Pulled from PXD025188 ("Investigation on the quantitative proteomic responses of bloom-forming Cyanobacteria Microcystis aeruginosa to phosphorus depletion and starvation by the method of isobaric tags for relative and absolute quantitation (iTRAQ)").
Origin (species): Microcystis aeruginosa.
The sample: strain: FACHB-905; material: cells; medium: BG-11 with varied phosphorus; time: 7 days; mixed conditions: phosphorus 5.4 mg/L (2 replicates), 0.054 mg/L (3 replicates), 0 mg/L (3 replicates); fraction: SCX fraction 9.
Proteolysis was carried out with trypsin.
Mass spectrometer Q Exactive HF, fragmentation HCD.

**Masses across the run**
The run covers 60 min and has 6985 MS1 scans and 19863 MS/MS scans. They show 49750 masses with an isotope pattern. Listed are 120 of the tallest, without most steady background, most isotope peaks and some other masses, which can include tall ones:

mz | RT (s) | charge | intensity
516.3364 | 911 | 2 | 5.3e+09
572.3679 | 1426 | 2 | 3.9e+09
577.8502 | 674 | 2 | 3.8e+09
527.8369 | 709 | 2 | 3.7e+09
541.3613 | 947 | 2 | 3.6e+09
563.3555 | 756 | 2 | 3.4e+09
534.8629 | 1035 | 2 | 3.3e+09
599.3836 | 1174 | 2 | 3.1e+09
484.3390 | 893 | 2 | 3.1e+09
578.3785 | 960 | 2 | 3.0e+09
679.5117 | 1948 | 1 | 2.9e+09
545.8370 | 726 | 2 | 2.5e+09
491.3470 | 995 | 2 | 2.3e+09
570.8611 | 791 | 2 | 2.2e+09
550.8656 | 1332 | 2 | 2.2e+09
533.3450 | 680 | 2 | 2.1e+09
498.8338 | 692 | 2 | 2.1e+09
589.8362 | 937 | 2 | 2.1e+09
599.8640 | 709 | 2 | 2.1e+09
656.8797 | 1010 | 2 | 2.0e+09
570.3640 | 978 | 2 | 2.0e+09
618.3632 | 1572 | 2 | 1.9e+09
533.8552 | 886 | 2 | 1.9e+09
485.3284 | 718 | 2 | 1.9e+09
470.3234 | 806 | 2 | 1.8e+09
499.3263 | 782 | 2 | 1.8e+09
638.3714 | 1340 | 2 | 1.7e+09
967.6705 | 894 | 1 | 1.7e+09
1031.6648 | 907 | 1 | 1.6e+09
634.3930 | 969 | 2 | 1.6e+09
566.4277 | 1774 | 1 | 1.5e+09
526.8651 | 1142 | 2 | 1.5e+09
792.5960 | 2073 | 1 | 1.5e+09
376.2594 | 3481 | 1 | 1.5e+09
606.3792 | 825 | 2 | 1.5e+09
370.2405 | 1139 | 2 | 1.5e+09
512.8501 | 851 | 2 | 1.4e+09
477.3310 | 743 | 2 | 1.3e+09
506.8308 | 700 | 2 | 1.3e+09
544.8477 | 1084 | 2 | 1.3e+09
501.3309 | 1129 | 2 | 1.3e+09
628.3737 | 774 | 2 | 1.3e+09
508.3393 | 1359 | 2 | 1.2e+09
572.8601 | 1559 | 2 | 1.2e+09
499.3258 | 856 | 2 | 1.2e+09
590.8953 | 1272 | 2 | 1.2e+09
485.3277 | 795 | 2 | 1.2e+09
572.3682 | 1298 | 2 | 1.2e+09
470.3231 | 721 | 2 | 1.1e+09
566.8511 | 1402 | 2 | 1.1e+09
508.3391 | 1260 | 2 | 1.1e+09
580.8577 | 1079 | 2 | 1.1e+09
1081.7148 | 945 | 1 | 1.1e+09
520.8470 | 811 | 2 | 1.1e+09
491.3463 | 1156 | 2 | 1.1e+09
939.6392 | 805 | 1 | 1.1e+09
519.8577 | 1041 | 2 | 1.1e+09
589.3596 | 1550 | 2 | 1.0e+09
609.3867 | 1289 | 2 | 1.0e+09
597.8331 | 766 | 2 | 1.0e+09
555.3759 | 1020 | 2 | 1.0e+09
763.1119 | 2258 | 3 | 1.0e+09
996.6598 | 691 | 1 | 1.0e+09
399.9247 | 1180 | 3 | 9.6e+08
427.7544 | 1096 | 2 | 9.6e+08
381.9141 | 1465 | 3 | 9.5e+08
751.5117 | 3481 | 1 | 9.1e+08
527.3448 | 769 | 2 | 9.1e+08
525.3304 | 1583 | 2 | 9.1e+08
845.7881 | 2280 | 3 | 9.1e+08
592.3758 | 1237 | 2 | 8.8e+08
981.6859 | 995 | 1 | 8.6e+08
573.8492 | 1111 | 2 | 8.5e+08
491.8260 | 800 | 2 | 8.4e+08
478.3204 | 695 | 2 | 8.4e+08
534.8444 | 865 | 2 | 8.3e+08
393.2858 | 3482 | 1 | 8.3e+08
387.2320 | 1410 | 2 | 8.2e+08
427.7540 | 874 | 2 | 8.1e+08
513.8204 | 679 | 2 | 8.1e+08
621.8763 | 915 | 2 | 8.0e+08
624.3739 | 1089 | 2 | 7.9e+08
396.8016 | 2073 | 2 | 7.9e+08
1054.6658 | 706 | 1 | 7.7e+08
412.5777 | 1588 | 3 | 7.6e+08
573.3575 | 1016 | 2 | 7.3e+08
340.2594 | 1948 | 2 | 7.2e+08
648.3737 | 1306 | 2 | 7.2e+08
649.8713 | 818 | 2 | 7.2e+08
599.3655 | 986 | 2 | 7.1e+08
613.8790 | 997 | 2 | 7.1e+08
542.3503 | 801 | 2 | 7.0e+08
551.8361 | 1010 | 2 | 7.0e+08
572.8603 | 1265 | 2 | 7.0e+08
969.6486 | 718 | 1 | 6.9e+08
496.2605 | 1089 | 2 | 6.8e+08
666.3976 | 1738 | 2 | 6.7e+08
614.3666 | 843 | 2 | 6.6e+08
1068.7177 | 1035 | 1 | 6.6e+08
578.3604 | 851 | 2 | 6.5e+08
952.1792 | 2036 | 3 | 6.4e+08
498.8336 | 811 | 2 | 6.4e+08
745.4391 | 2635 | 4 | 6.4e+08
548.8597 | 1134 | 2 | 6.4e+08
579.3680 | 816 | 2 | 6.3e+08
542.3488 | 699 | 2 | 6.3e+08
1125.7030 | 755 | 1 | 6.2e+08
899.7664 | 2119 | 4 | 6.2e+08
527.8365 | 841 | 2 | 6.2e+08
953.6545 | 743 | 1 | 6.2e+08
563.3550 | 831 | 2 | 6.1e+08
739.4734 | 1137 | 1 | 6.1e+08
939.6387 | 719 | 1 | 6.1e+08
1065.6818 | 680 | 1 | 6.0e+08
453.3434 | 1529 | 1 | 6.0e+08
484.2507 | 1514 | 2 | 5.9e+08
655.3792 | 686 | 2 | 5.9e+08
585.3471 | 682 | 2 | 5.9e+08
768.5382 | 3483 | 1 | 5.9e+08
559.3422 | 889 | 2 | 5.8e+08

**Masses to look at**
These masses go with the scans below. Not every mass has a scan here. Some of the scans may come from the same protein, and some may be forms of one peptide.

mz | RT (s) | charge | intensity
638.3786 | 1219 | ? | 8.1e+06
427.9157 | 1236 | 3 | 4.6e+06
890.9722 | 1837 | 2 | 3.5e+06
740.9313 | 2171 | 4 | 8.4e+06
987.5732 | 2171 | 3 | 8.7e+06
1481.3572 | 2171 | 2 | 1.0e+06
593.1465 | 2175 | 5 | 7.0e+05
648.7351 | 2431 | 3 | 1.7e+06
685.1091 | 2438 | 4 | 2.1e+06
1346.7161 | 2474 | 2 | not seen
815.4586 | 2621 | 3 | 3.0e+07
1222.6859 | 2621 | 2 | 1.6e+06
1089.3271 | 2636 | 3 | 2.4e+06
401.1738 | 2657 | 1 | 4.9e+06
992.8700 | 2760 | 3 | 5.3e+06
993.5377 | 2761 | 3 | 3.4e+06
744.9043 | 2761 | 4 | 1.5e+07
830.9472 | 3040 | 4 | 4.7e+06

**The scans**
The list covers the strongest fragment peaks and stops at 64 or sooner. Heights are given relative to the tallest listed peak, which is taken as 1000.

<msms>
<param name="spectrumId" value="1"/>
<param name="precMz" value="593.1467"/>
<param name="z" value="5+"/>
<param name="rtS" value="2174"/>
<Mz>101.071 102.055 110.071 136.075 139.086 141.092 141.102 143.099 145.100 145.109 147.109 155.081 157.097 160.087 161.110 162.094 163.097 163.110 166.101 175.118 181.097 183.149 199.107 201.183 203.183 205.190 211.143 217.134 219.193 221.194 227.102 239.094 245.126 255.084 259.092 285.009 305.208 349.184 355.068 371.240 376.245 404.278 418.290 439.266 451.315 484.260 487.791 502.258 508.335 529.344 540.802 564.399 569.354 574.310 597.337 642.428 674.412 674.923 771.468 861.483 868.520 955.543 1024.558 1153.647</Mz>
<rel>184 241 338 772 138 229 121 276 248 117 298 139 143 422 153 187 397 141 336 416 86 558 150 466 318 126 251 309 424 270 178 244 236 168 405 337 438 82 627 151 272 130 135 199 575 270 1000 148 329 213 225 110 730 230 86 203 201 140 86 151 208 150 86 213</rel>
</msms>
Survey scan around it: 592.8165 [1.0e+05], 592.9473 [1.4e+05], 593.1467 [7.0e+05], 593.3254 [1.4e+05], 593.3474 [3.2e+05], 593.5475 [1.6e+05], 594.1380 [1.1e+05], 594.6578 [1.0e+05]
Identified fragments: 175.118 -> y1; 529.344 -> y4; 642.428 -> y5; 771.468 -> y6; 868.520 -> y7; 955.543 -> y8; 1153.647 -> y10; 376.245 -> b1; 569.354 -> b5++; 674.412 -> b7++; 574.310 -> b3-H2O; 101.071 -> immonium Q; 102.055 -> immonium E; 305.208 -> whole tag
Peptide: [iTRAQ8plex]-ASEIK[iTRAQ8plex]PIPFSQPTSPEILQLR via the M+2 peak
Probability: 85%
Source protein: DUF2854 domain-containing protein (MAE_43970, B0JTB6)

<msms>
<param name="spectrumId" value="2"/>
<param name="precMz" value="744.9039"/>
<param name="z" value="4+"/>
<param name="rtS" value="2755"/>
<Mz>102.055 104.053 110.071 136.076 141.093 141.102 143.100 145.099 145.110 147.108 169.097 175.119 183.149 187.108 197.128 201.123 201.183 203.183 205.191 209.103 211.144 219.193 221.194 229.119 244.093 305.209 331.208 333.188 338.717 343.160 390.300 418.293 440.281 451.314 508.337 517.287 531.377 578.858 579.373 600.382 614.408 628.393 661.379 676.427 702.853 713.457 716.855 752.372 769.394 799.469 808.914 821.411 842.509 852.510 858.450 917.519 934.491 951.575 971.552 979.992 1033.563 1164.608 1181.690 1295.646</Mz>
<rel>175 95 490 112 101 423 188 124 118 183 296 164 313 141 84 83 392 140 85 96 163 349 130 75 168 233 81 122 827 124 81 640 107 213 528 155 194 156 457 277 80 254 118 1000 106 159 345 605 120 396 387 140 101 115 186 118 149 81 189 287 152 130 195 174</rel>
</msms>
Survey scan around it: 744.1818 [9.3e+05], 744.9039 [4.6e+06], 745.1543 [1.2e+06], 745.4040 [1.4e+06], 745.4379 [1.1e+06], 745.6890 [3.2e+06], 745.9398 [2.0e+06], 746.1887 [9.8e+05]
Identified fragments: 451.314 -> y1; 508.337 -> y2; 579.373 -> y3; 676.427 -> y4; 338.717 -> y4++; 418.293 -> b1; 661.379 -> b4; 821.411 -> b5; 934.491 -> b6; 1033.563 -> b7; 1164.608 -> b8; 1295.646 -> b9; 716.855 -> b10++; 752.372 -> b11++; 808.914 -> b12++; 858.450 -> b13++; 979.992 -> b15++; 390.300 -> a1; 141.102 -> internal PA-CO; 169.097 -> internal PA; 183.149 -> internal IP-CO; 201.123 -> internal VE-CO; 209.103 -> internal HA; 211.144 -> internal IP; 229.119 -> internal VE; 244.093 -> internal QD; 343.160 -> internal VQD; 102.055 -> immonium E; 104.053 -> immonium M; 110.071 -> immonium H; 305.209 -> whole tag
Peptide: [iTRAQ8plex]-IGADC[Carbamidomethyl]IVMMHALVQDVEIPAGK[iTRAQ8plex] via the M+1 peak
Probability: 99%
Source protein: Carboxysome assembly protein CcmM (ccmM, B0JVM0)

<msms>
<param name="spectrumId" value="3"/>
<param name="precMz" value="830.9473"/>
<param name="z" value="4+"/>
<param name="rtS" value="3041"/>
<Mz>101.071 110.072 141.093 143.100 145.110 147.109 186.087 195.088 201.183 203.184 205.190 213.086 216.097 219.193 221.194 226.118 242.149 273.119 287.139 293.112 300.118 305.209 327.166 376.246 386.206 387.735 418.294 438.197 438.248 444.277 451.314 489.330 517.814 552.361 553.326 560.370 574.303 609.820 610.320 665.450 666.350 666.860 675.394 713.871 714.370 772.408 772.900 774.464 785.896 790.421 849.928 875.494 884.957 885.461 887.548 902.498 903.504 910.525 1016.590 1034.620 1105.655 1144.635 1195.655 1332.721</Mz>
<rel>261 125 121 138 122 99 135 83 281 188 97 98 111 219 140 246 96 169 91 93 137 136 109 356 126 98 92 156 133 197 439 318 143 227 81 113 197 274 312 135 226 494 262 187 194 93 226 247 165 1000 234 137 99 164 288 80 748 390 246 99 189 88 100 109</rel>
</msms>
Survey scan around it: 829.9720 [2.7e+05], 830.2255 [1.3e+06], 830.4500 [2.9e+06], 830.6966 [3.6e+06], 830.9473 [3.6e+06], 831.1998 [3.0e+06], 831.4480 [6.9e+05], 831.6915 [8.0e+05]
Identified fragments: 451.314 -> y1; 910.525 -> y5; 1195.655 -> y8; 1332.721 -> y9; 666.860 -> y9++; 902.498 -> y14++; 376.246 -> b1; 489.330 -> b2; 560.370 -> b3; 675.394 -> b4; 790.421 -> b5; 903.504 -> b6; 1016.590 -> b7; 1144.635 -> b8; 772.408 -> b5-H2O; 273.119 -> internal QSG; 101.071 -> immonium Q; 110.072 -> immonium H; 305.209 -> whole tag
Peptide: [iTRAQ8plex]-AIADDLIQSGQ[Deamidated]VLAVMGHGIDPFSQK[iTRAQ8plex] via the M+1 peak
Probability: 75%
Other candidates: [iTRAQ8plex]-AIADDLIQ[Deamidated]SGQVLAVMGHGIDPFSQK[iTRAQ8plex] via the M+1 peak (prob. 10%)
Source protein: Hydrophobic amino acid uptake ABC-transporter (MAE_28730, B0JJQ3)

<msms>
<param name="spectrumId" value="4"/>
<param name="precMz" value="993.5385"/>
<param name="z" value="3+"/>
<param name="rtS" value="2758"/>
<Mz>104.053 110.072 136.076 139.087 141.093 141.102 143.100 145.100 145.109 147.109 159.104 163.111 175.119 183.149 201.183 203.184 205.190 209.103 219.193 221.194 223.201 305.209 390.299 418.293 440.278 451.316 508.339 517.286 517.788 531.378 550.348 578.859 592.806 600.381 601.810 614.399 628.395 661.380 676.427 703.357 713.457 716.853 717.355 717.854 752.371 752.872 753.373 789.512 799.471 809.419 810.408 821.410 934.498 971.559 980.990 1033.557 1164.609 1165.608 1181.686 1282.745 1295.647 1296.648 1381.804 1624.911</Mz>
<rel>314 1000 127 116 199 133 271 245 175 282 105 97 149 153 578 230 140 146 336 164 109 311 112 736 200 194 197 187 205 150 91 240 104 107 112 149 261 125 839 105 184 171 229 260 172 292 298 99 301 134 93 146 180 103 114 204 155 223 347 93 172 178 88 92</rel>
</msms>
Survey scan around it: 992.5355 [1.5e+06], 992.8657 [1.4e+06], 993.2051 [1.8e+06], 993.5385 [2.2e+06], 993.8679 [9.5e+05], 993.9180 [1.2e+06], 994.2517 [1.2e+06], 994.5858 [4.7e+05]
Identified fragments: 451.316 -> y1; 508.339 -> y2; 676.427 -> y4; 789.512 -> y5; 418.293 -> b1; 661.380 -> b4; 821.410 -> b5; 934.498 -> b6; 1033.557 -> b7; 1164.609 -> b8; 1295.647 -> b9; 716.853 -> b10++; 752.371 -> b11++; 390.299 -> a1; 104.053 -> immonium M; 110.072 -> immonium H; 305.209 -> whole tag; 717.355 -> b10++ isotope; 717.854 -> b10++ 2nd isotope; 752.872 -> b11++ isotope; 753.373 -> b11++ 2nd isotope; 1165.608 -> b8 isotope; 1296.648 -> b9 isotope
Peptide: [iTRAQ8plex]-IGADC[Carbamidomethyl]IVMMHALVQDVEIPAGK[iTRAQ8plex] via the M+3 peak
Probability: 95%
Source protein: Carboxysome assembly protein CcmM (ccmM, B0JVM0)

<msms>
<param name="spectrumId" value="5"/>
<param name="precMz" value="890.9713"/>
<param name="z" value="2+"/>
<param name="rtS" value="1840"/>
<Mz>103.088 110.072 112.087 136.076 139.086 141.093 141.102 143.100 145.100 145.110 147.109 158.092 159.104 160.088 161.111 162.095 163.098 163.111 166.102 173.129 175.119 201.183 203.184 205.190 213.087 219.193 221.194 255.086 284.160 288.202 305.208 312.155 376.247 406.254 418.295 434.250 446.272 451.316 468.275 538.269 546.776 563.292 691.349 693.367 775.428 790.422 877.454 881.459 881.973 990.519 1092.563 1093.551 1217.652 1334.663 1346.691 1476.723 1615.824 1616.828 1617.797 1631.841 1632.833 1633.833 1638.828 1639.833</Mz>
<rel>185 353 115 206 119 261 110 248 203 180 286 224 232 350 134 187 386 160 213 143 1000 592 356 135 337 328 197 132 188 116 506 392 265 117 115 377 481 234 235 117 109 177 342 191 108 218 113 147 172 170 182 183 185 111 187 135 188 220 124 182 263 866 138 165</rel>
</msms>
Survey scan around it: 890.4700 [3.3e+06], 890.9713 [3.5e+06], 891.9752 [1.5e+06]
Identified fragments: 175.119 -> y1; 288.202 -> y2; 446.272 -> y4; 775.428 -> y7; 990.519 -> y9; 1217.652 -> y11; 1346.691 -> y12; 434.250 -> b1; 563.292 -> b2; 691.349 -> b3; 790.422 -> b4; 877.454 -> b5; 1092.563 -> b7; 1334.663 -> b9; 158.092 -> y1-NH3; 406.254 -> a1; 881.459 -> precursor-H2O++; 881.973 -> precursor-NH3++; 112.087 -> immonium R-NH3
Peptide: [iTRAQ8plex]-EEQVSQSLEASLR via the M+1 peak
Probability: 99%
Source protein: Carboxysome assembly protein CcmM (ccmM, B0JVM0)

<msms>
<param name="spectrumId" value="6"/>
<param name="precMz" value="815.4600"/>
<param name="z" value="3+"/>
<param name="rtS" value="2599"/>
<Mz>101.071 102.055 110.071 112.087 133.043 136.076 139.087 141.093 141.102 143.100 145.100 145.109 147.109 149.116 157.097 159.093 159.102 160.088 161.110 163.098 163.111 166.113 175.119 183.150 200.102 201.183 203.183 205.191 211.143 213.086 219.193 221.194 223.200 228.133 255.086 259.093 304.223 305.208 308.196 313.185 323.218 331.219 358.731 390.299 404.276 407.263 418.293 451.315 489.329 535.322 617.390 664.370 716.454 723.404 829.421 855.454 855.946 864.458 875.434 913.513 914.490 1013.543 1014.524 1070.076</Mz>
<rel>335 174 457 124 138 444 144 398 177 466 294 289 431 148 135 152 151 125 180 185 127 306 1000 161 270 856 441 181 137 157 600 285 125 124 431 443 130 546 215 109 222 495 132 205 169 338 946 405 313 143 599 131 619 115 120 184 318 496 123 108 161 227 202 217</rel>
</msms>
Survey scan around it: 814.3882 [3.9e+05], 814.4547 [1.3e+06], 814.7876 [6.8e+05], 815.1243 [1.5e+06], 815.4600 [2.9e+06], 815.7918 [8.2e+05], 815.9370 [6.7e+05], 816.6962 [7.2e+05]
Identified fragments: 175.119 -> y1; 331.219 -> y2; 166.113 -> y2++; 864.458 -> y15++; 1013.543 -> y18++; 418.293 -> b1; 489.329 -> b2; 617.390 -> b3; 716.454 -> b4; 829.421 -> y7-NH3; 855.454 -> y15-H2O++; 855.946 -> y15-NH3++; 390.299 -> a1; 308.196 -> internal PPL; 407.263 -> internal VPPL; 535.322 -> internal PPLVQ; 664.370 -> internal PPLVQE; 101.071 -> immonium Q; 102.055 -> immonium E; 112.087 -> immonium R-NH3
Peptide: [iTRAQ8plex]-IAQVPPLVQEAFIASEDRR via the M+1 peak
Probability: 80%
Source protein: Penicillin-binding protein (MAE_39090, B0JQ07), if the peptide is right

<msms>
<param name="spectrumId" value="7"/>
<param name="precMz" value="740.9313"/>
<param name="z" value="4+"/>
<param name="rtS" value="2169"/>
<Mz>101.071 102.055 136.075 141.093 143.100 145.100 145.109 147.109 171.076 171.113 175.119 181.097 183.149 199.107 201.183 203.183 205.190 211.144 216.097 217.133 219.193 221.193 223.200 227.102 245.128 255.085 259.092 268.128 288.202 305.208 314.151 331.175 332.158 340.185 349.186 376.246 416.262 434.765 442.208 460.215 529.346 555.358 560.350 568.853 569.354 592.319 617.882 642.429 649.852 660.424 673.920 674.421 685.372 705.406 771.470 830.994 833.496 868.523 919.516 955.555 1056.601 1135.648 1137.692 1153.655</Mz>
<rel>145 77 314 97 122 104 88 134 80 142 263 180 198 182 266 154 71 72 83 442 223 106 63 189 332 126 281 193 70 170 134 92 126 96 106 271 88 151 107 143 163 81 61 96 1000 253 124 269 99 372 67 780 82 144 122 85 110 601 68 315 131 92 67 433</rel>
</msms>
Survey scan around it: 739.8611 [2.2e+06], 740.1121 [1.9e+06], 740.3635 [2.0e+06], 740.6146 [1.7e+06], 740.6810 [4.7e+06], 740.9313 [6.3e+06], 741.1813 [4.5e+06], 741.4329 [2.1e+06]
Identified fragments: 175.119 -> y1; 288.202 -> y2; 416.262 -> y3; 529.346 -> y4; 642.429 -> y5; 771.470 -> y6; 868.523 -> y7; 434.765 -> y7++; 955.555 -> y8; 1056.601 -> y9; 1153.655 -> y10; 376.246 -> b1; 592.319 -> b3; 705.406 -> b4; 569.354 -> b5++; 617.882 -> b6++; 674.421 -> b7++; 1135.648 -> y10-H2O; 560.350 -> b5-H2O++; 830.994 -> b10-H2O++; 171.113 -> internal PT-CO; 181.097 -> internal PT-H2O; 183.149 -> internal PI-CO; 199.107 -> internal PT; 211.144 -> internal PI; 216.097 -> internal SQ; 217.133 -> internal PF-CO; 227.102 -> internal PE; 245.128 -> internal PF; 314.151 -> internal PFS-H2O; 332.158 -> internal PFS; 340.185 -> internal PEI; 460.215 -> internal PFSQ; 101.071 -> immonium Q; 102.055 -> immonium E
Peptide: [iTRAQ8plex]-ASEIK[iTRAQ8plex]PIPFSQPTSPEILQLR via the M+1 peak
Probability: 95%
Source protein: DUF2854 domain-containing protein (MAE_43970, B0JTB6)

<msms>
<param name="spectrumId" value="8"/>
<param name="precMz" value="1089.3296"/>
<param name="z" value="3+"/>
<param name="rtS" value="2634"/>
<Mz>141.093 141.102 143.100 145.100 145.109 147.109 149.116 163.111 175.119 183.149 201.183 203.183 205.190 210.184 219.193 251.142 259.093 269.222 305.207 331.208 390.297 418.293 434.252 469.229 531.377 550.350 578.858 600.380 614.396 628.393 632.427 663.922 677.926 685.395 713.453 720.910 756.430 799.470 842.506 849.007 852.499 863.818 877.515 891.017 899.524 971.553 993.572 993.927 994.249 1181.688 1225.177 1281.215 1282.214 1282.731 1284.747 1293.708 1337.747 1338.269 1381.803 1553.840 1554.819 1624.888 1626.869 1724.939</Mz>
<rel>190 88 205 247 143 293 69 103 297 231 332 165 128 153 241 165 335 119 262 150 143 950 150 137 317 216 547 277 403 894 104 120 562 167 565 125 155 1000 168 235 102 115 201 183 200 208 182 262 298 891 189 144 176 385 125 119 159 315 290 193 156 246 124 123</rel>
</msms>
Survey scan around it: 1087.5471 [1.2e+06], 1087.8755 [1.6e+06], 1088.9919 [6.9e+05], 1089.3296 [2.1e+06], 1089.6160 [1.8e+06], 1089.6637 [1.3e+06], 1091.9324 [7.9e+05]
Identified fragments: 175.119 -> y1; 251.142 -> y4++; 685.395 -> y6; 756.430 -> y7; 849.007 -> y16++; 418.293 -> b1; 390.297 -> a1
Peptide: [iTRAQ8plex]-LQWLGLILITLIGVLAFRSPAIAQTPR via the M+1 peak
Probability: 40%
Other candidates: [iTRAQ8plex]-NRVLGAIVGSAIGLILPVGQYGTIPVARR via the M+1 peak (prob. 10%)
Different peptides fit this precursor.
Source protein: Peptidase (MAE_02600, B0JM65), if the peptide is right

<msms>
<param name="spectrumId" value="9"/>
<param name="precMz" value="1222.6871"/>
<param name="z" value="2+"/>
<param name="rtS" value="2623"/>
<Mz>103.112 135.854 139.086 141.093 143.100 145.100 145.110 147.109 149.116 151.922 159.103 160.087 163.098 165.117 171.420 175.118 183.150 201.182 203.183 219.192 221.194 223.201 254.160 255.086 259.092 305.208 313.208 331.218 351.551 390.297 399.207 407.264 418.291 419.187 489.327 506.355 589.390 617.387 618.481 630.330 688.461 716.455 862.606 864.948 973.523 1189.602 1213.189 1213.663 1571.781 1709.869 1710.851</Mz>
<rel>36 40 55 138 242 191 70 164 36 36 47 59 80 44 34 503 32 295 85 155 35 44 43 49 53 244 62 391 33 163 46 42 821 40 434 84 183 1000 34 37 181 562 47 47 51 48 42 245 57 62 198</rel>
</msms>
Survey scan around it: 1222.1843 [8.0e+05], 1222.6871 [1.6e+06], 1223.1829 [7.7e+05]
Identified fragments: 175.118 -> y1; 331.218 -> y2; 418.291 -> b1; 489.327 -> b2; 617.387 -> b3; 716.455 -> b4; 313.208 -> y2-H2O; 1709.869 -> y15-H2O; 1710.851 -> y15-NH3; 390.297 -> a1; 589.390 -> a3; 688.461 -> a4; 1213.189 -> precursor-H2O++; 1213.663 -> precursor-NH3++; 407.264 -> internal VPPL; 305.208 -> whole tag
Peptide: [iTRAQ8plex]-IAQVPPLVQEAFIASEDRR via the M+1 peak
Probability: 75%
Source protein: Penicillin-binding protein (MAE_39090, B0JQ07), if the peptide is right

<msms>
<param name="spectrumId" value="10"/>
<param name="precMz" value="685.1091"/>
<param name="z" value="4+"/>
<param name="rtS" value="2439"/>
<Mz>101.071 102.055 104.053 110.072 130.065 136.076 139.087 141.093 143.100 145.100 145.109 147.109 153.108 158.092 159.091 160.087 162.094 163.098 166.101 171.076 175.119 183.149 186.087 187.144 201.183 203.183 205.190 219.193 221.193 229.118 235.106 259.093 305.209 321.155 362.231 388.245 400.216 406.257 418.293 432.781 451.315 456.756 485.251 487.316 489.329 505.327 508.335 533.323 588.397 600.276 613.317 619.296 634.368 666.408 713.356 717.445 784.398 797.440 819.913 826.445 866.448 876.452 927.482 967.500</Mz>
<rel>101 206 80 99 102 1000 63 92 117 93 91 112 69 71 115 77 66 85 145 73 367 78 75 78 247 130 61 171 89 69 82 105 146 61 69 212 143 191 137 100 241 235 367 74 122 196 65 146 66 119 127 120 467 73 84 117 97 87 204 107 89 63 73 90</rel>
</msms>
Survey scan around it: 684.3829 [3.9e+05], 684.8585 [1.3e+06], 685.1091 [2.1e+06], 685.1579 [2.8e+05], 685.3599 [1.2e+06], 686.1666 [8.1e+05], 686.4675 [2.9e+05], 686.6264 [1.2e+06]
Identified fragments: 175.119 -> y1; 485.251 -> y3; 600.276 -> y4; 713.356 -> y5; 826.445 -> y6; 613.317 -> y9++; 784.398 -> y12++; 819.913 -> y13++; 876.452 -> y14++; 406.257 -> b1; 505.327 -> b2; 634.368 -> b3; 797.440 -> b4; 158.092 -> y1-NH3; 321.155 -> y2-NH3; 487.316 -> b2-H2O; 866.448 -> b5-H2O; 967.500 -> b6-H2O; 186.087 -> internal AN; 229.118 -> internal VE; 400.216 -> internal TLAN; 101.071 -> immonium Q; 102.055 -> immonium E; 136.076 -> immonium Y
Peptide: [iTRAQ8plex]-TVEYSTLANIDRQDLIDFYR via the M+1 peak
Probability: 99%
Source protein: Peptidase (MAE_02600, B0JM65)

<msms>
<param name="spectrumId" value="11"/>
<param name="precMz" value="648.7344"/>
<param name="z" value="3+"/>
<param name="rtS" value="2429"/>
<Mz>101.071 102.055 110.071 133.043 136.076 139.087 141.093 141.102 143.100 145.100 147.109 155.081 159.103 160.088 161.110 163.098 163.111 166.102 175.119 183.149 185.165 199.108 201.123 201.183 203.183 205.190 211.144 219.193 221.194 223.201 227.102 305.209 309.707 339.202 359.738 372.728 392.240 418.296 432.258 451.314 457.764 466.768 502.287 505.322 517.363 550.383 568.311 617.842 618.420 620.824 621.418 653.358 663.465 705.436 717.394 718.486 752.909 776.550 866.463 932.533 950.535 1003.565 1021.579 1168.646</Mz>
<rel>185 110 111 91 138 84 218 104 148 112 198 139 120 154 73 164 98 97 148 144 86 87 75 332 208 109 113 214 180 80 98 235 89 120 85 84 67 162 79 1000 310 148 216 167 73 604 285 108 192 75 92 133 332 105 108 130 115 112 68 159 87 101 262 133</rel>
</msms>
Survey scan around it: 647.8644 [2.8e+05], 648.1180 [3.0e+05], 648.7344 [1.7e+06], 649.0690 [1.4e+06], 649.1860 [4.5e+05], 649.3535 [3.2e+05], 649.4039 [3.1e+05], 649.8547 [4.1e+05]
Identified fragments: 451.314 -> y1; 550.383 -> y2; 663.465 -> y3; 776.550 -> y4; 392.240 -> b1; 505.322 -> b2; 705.436 -> b4; 950.535 -> b7; 1021.579 -> b8; 1168.646 -> b9; 932.533 -> b7-H2O; 1003.565 -> b8-H2O; 305.209 -> whole tag
Peptide: [iTRAQ8plex]-SLLSGTSAFLLVK[iTRAQ8plex]
Probability: 99%
Source protein: Large ribosomal subunit protein uL10 (rplJ, B0JTA6)

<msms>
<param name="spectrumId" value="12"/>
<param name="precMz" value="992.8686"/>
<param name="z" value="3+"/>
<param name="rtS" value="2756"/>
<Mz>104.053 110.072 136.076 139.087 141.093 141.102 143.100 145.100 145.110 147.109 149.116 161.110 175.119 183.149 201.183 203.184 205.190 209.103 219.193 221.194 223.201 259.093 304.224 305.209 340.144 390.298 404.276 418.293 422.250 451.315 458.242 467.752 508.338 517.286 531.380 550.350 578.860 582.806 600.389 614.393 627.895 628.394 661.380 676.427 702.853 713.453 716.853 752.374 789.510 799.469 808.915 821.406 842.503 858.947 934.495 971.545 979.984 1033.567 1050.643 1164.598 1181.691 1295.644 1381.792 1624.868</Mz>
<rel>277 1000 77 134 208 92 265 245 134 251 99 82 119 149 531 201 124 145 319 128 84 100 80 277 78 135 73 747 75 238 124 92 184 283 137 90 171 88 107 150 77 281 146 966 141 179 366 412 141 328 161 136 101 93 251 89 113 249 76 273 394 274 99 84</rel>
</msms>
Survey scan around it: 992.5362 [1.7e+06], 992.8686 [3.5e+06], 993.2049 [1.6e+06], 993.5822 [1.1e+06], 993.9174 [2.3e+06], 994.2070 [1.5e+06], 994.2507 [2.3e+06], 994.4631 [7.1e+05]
Identified fragments: 451.315 -> y1; 508.338 -> y2; 676.427 -> y4; 789.510 -> y5; 418.293 -> b1; 661.380 -> b4; 821.406 -> b5; 934.495 -> b6; 1033.567 -> b7; 1164.598 -> b8; 1295.644 -> b9; 716.853 -> b10++; 752.374 -> b11++; 808.915 -> b12++; 979.984 -> b15++; 390.298 -> a1; 209.103 -> internal HA; 340.144 -> internal MHA; 104.053 -> immonium M; 110.072 -> immonium H; 305.209 -> whole tag
Peptide: [iTRAQ8plex]-IGADC[Carbamidomethyl]IVMMHALVQDVEIPAGK[iTRAQ8plex] via the M+1 peak
Probability: 98%
Source protein: Carboxysome assembly protein CcmM (ccmM, B0JVM0)

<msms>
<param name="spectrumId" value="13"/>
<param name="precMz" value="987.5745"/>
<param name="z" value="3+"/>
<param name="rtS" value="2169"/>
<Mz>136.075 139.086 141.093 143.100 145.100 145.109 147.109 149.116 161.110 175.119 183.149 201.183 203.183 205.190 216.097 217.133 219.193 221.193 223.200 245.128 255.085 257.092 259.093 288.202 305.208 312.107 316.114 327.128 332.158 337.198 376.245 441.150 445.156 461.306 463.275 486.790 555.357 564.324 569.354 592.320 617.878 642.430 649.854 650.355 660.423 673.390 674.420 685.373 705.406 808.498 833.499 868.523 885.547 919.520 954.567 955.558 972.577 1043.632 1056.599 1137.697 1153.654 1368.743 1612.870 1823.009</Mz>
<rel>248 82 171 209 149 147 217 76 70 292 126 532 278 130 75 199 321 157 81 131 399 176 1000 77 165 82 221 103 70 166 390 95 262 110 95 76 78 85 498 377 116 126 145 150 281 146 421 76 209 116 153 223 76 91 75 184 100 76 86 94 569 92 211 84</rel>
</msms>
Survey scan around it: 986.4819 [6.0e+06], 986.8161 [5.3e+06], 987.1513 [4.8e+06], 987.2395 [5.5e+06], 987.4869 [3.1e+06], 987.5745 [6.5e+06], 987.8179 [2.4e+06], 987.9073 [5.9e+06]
Identified fragments: 175.119 -> y1; 288.202 -> y2; 642.430 -> y5; 868.523 -> y7; 955.558 -> y8; 1056.599 -> y9; 1153.654 -> y10; 1368.743 -> y12; 1612.870 -> y14; 1823.009 -> y16; 376.245 -> b1; 463.275 -> b2; 592.320 -> b3; 705.406 -> b4; 1137.697 -> b5; 569.354 -> b5++; 617.878 -> b6++; 674.420 -> b7++; 564.324 -> a3; 332.158 -> internal PFS
Peptide: [iTRAQ8plex]-ASEIK[iTRAQ8plex]PIPFSQPTSPEILQLR via the M+1 peak
Probability: 99%
Source protein: DUF2854 domain-containing protein (MAE_43970, B0JTB6)

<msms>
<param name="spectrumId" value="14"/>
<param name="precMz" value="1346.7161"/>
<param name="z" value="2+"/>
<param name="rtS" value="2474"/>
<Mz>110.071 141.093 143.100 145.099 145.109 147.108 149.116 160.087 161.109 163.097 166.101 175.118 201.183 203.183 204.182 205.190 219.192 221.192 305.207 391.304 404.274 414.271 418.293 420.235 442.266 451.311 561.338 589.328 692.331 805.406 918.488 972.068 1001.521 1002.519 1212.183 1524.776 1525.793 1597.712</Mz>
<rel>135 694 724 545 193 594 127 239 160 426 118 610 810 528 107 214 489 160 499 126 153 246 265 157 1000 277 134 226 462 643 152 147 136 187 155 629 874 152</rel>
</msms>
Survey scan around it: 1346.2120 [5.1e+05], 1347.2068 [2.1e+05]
Identified fragments: 175.118 -> y1; 692.331 -> y5; 1524.776 -> y13; 442.266 -> b1; 589.328 -> b2; 805.406 -> b4; 918.488 -> b5; 1001.521 -> b6-H2O; 414.271 -> a1; 561.338 -> a2; 110.071 -> immonium H; 305.207 -> whole tag; 1002.519 -> b6-H2O isotope
Peptide: [iTRAQ8plex]-HFTDLTFPPLPEVTVPQYER via the M+2 peak
Probability: 90%
Source protein: Peptidase (MAE_02600, B0JM65)

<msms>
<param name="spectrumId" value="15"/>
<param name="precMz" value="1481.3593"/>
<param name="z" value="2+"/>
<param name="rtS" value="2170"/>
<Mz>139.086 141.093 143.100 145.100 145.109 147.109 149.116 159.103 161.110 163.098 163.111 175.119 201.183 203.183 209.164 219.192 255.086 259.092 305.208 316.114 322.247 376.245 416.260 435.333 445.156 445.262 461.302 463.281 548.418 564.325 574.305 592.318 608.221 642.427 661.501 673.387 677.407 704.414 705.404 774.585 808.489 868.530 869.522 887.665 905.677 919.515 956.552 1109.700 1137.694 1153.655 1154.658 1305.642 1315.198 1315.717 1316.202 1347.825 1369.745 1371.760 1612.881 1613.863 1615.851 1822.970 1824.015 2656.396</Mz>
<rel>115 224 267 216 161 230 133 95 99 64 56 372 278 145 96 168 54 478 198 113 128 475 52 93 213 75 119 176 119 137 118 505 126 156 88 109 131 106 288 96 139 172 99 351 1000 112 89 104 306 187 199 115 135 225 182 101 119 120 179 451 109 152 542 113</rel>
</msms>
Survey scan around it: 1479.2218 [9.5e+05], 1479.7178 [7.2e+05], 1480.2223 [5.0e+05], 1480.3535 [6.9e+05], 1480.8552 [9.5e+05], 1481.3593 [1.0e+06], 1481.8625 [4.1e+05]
Identified fragments: 175.119 -> y1; 416.260 -> y3; 642.427 -> y5; 868.530 -> y7; 1153.655 -> y10; 1612.881 -> y14; 1822.970 -> y16; 376.245 -> b1; 463.281 -> b2; 592.318 -> b3; 705.404 -> b4; 1137.694 -> b5; 1347.825 -> b7; 574.305 -> b3-H2O; 564.325 -> a3; 677.407 -> a4; 1154.658 -> y10 isotope
Peptide: [iTRAQ8plex]-ASEIK[iTRAQ8plex]PIPFSQPTSPEILQLR via the M+2 peak
Probability: 95%
Source protein: DUF2854 domain-containing protein (MAE_43970, B0JTB6)

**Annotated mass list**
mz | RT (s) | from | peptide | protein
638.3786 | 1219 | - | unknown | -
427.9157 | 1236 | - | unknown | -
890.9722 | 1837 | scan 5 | [iTRAQ8plex]-EEQVSQSLEASLR via the M+1 peak | ccmM
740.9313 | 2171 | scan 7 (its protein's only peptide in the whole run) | [iTRAQ8plex]-ASEIK[iTRAQ8plex]PIPFSQPTSPEILQLR via the M+1 peak | DUF2854 domain-containing protein (B0JTB6) (rests on one peptide)
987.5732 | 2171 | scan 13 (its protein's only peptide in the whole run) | [iTRAQ8plex]-ASEIK[iTRAQ8plex]PIPFSQPTSPEILQLR via the M+1 peak | DUF2854 domain-containing protein (B0JTB6) (rests on one peptide)
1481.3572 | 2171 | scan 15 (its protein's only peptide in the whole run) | [iTRAQ8plex]-ASEIK[iTRAQ8plex]PIPFSQPTSPEILQLR via the M+2 peak | DUF2854 domain-containing protein (B0JTB6) (rests on one peptide)
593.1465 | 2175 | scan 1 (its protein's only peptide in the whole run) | [iTRAQ8plex]-ASEIK[iTRAQ8plex]PIPFSQPTSPEILQLR via the M+2 peak | DUF2854 domain-containing protein (B0JTB6) (rests on one peptide)
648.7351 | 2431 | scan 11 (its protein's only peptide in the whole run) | [iTRAQ8plex]-SLLSGTSAFLLVK[iTRAQ8plex] | rplJ (rests on one peptide)
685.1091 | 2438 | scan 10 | [iTRAQ8plex]-TVEYSTLANIDRQDLIDFYR via the M+1 peak | Peptidase (B0JM65)
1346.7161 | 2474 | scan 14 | [iTRAQ8plex]-HFTDLTFPPLPEVTVPQYER via the M+2 peak | Peptidase (B0JM65)
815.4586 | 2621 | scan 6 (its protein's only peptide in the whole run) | [iTRAQ8plex]-IAQVPPLVQEAFIASEDRR via the M+1 peak (uncertain) | Penicillin-binding protein (B0JQ07), if the peptide is right (rests on one peptide)
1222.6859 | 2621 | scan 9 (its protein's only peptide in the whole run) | [iTRAQ8plex]-IAQVPPLVQEAFIASEDRR via the M+1 peak (uncertain) | Penicillin-binding protein (B0JQ07), if the peptide is right (rests on one peptide)
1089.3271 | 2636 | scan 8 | [iTRAQ8plex]-LQWLGLILITLIGVLAFRSPAIAQTPR via the M+1 peak (only a guess) | Peptidase (B0JM65), if the peptide is right
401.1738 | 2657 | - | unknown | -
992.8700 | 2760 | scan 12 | [iTRAQ8plex]-IGADC[Carbamidomethyl]IVMMHALVQDVEIPAGK[iTRAQ8plex] via the M+1 peak | ccmM
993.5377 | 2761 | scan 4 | [iTRAQ8plex]-IGADC[Carbamidomethyl]IVMMHALVQDVEIPAGK[iTRAQ8plex] via the M+3 peak | ccmM
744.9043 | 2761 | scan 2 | [iTRAQ8plex]-IGADC[Carbamidomethyl]IVMMHALVQDVEIPAGK[iTRAQ8plex] via the M+1 peak | ccmM
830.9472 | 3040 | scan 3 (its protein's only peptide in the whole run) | [iTRAQ8plex]-AIADDLIQSGQ[Deamidated]VLAVMGHGIDPFSQK[iTRAQ8plex] via the M+1 peak (uncertain) | Hydrophobic amino acid uptake ABC-transporter (B0JJQ3) (rests on one peptide)

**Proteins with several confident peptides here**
- Scans 2, 4, 5 and 12: 2 peptides of Carboxysome assembly protein CcmM (ccmM, B0JVM0). These scans cover residues 129-150 and 267-279 of its 652 residues.
- Scans 10 and 14: 2 peptides of Peptidase (MAE_02600, B0JM65). These scans cover residues 32-51 and 204-223 of its 482 residues. Scan 8 may belong here too.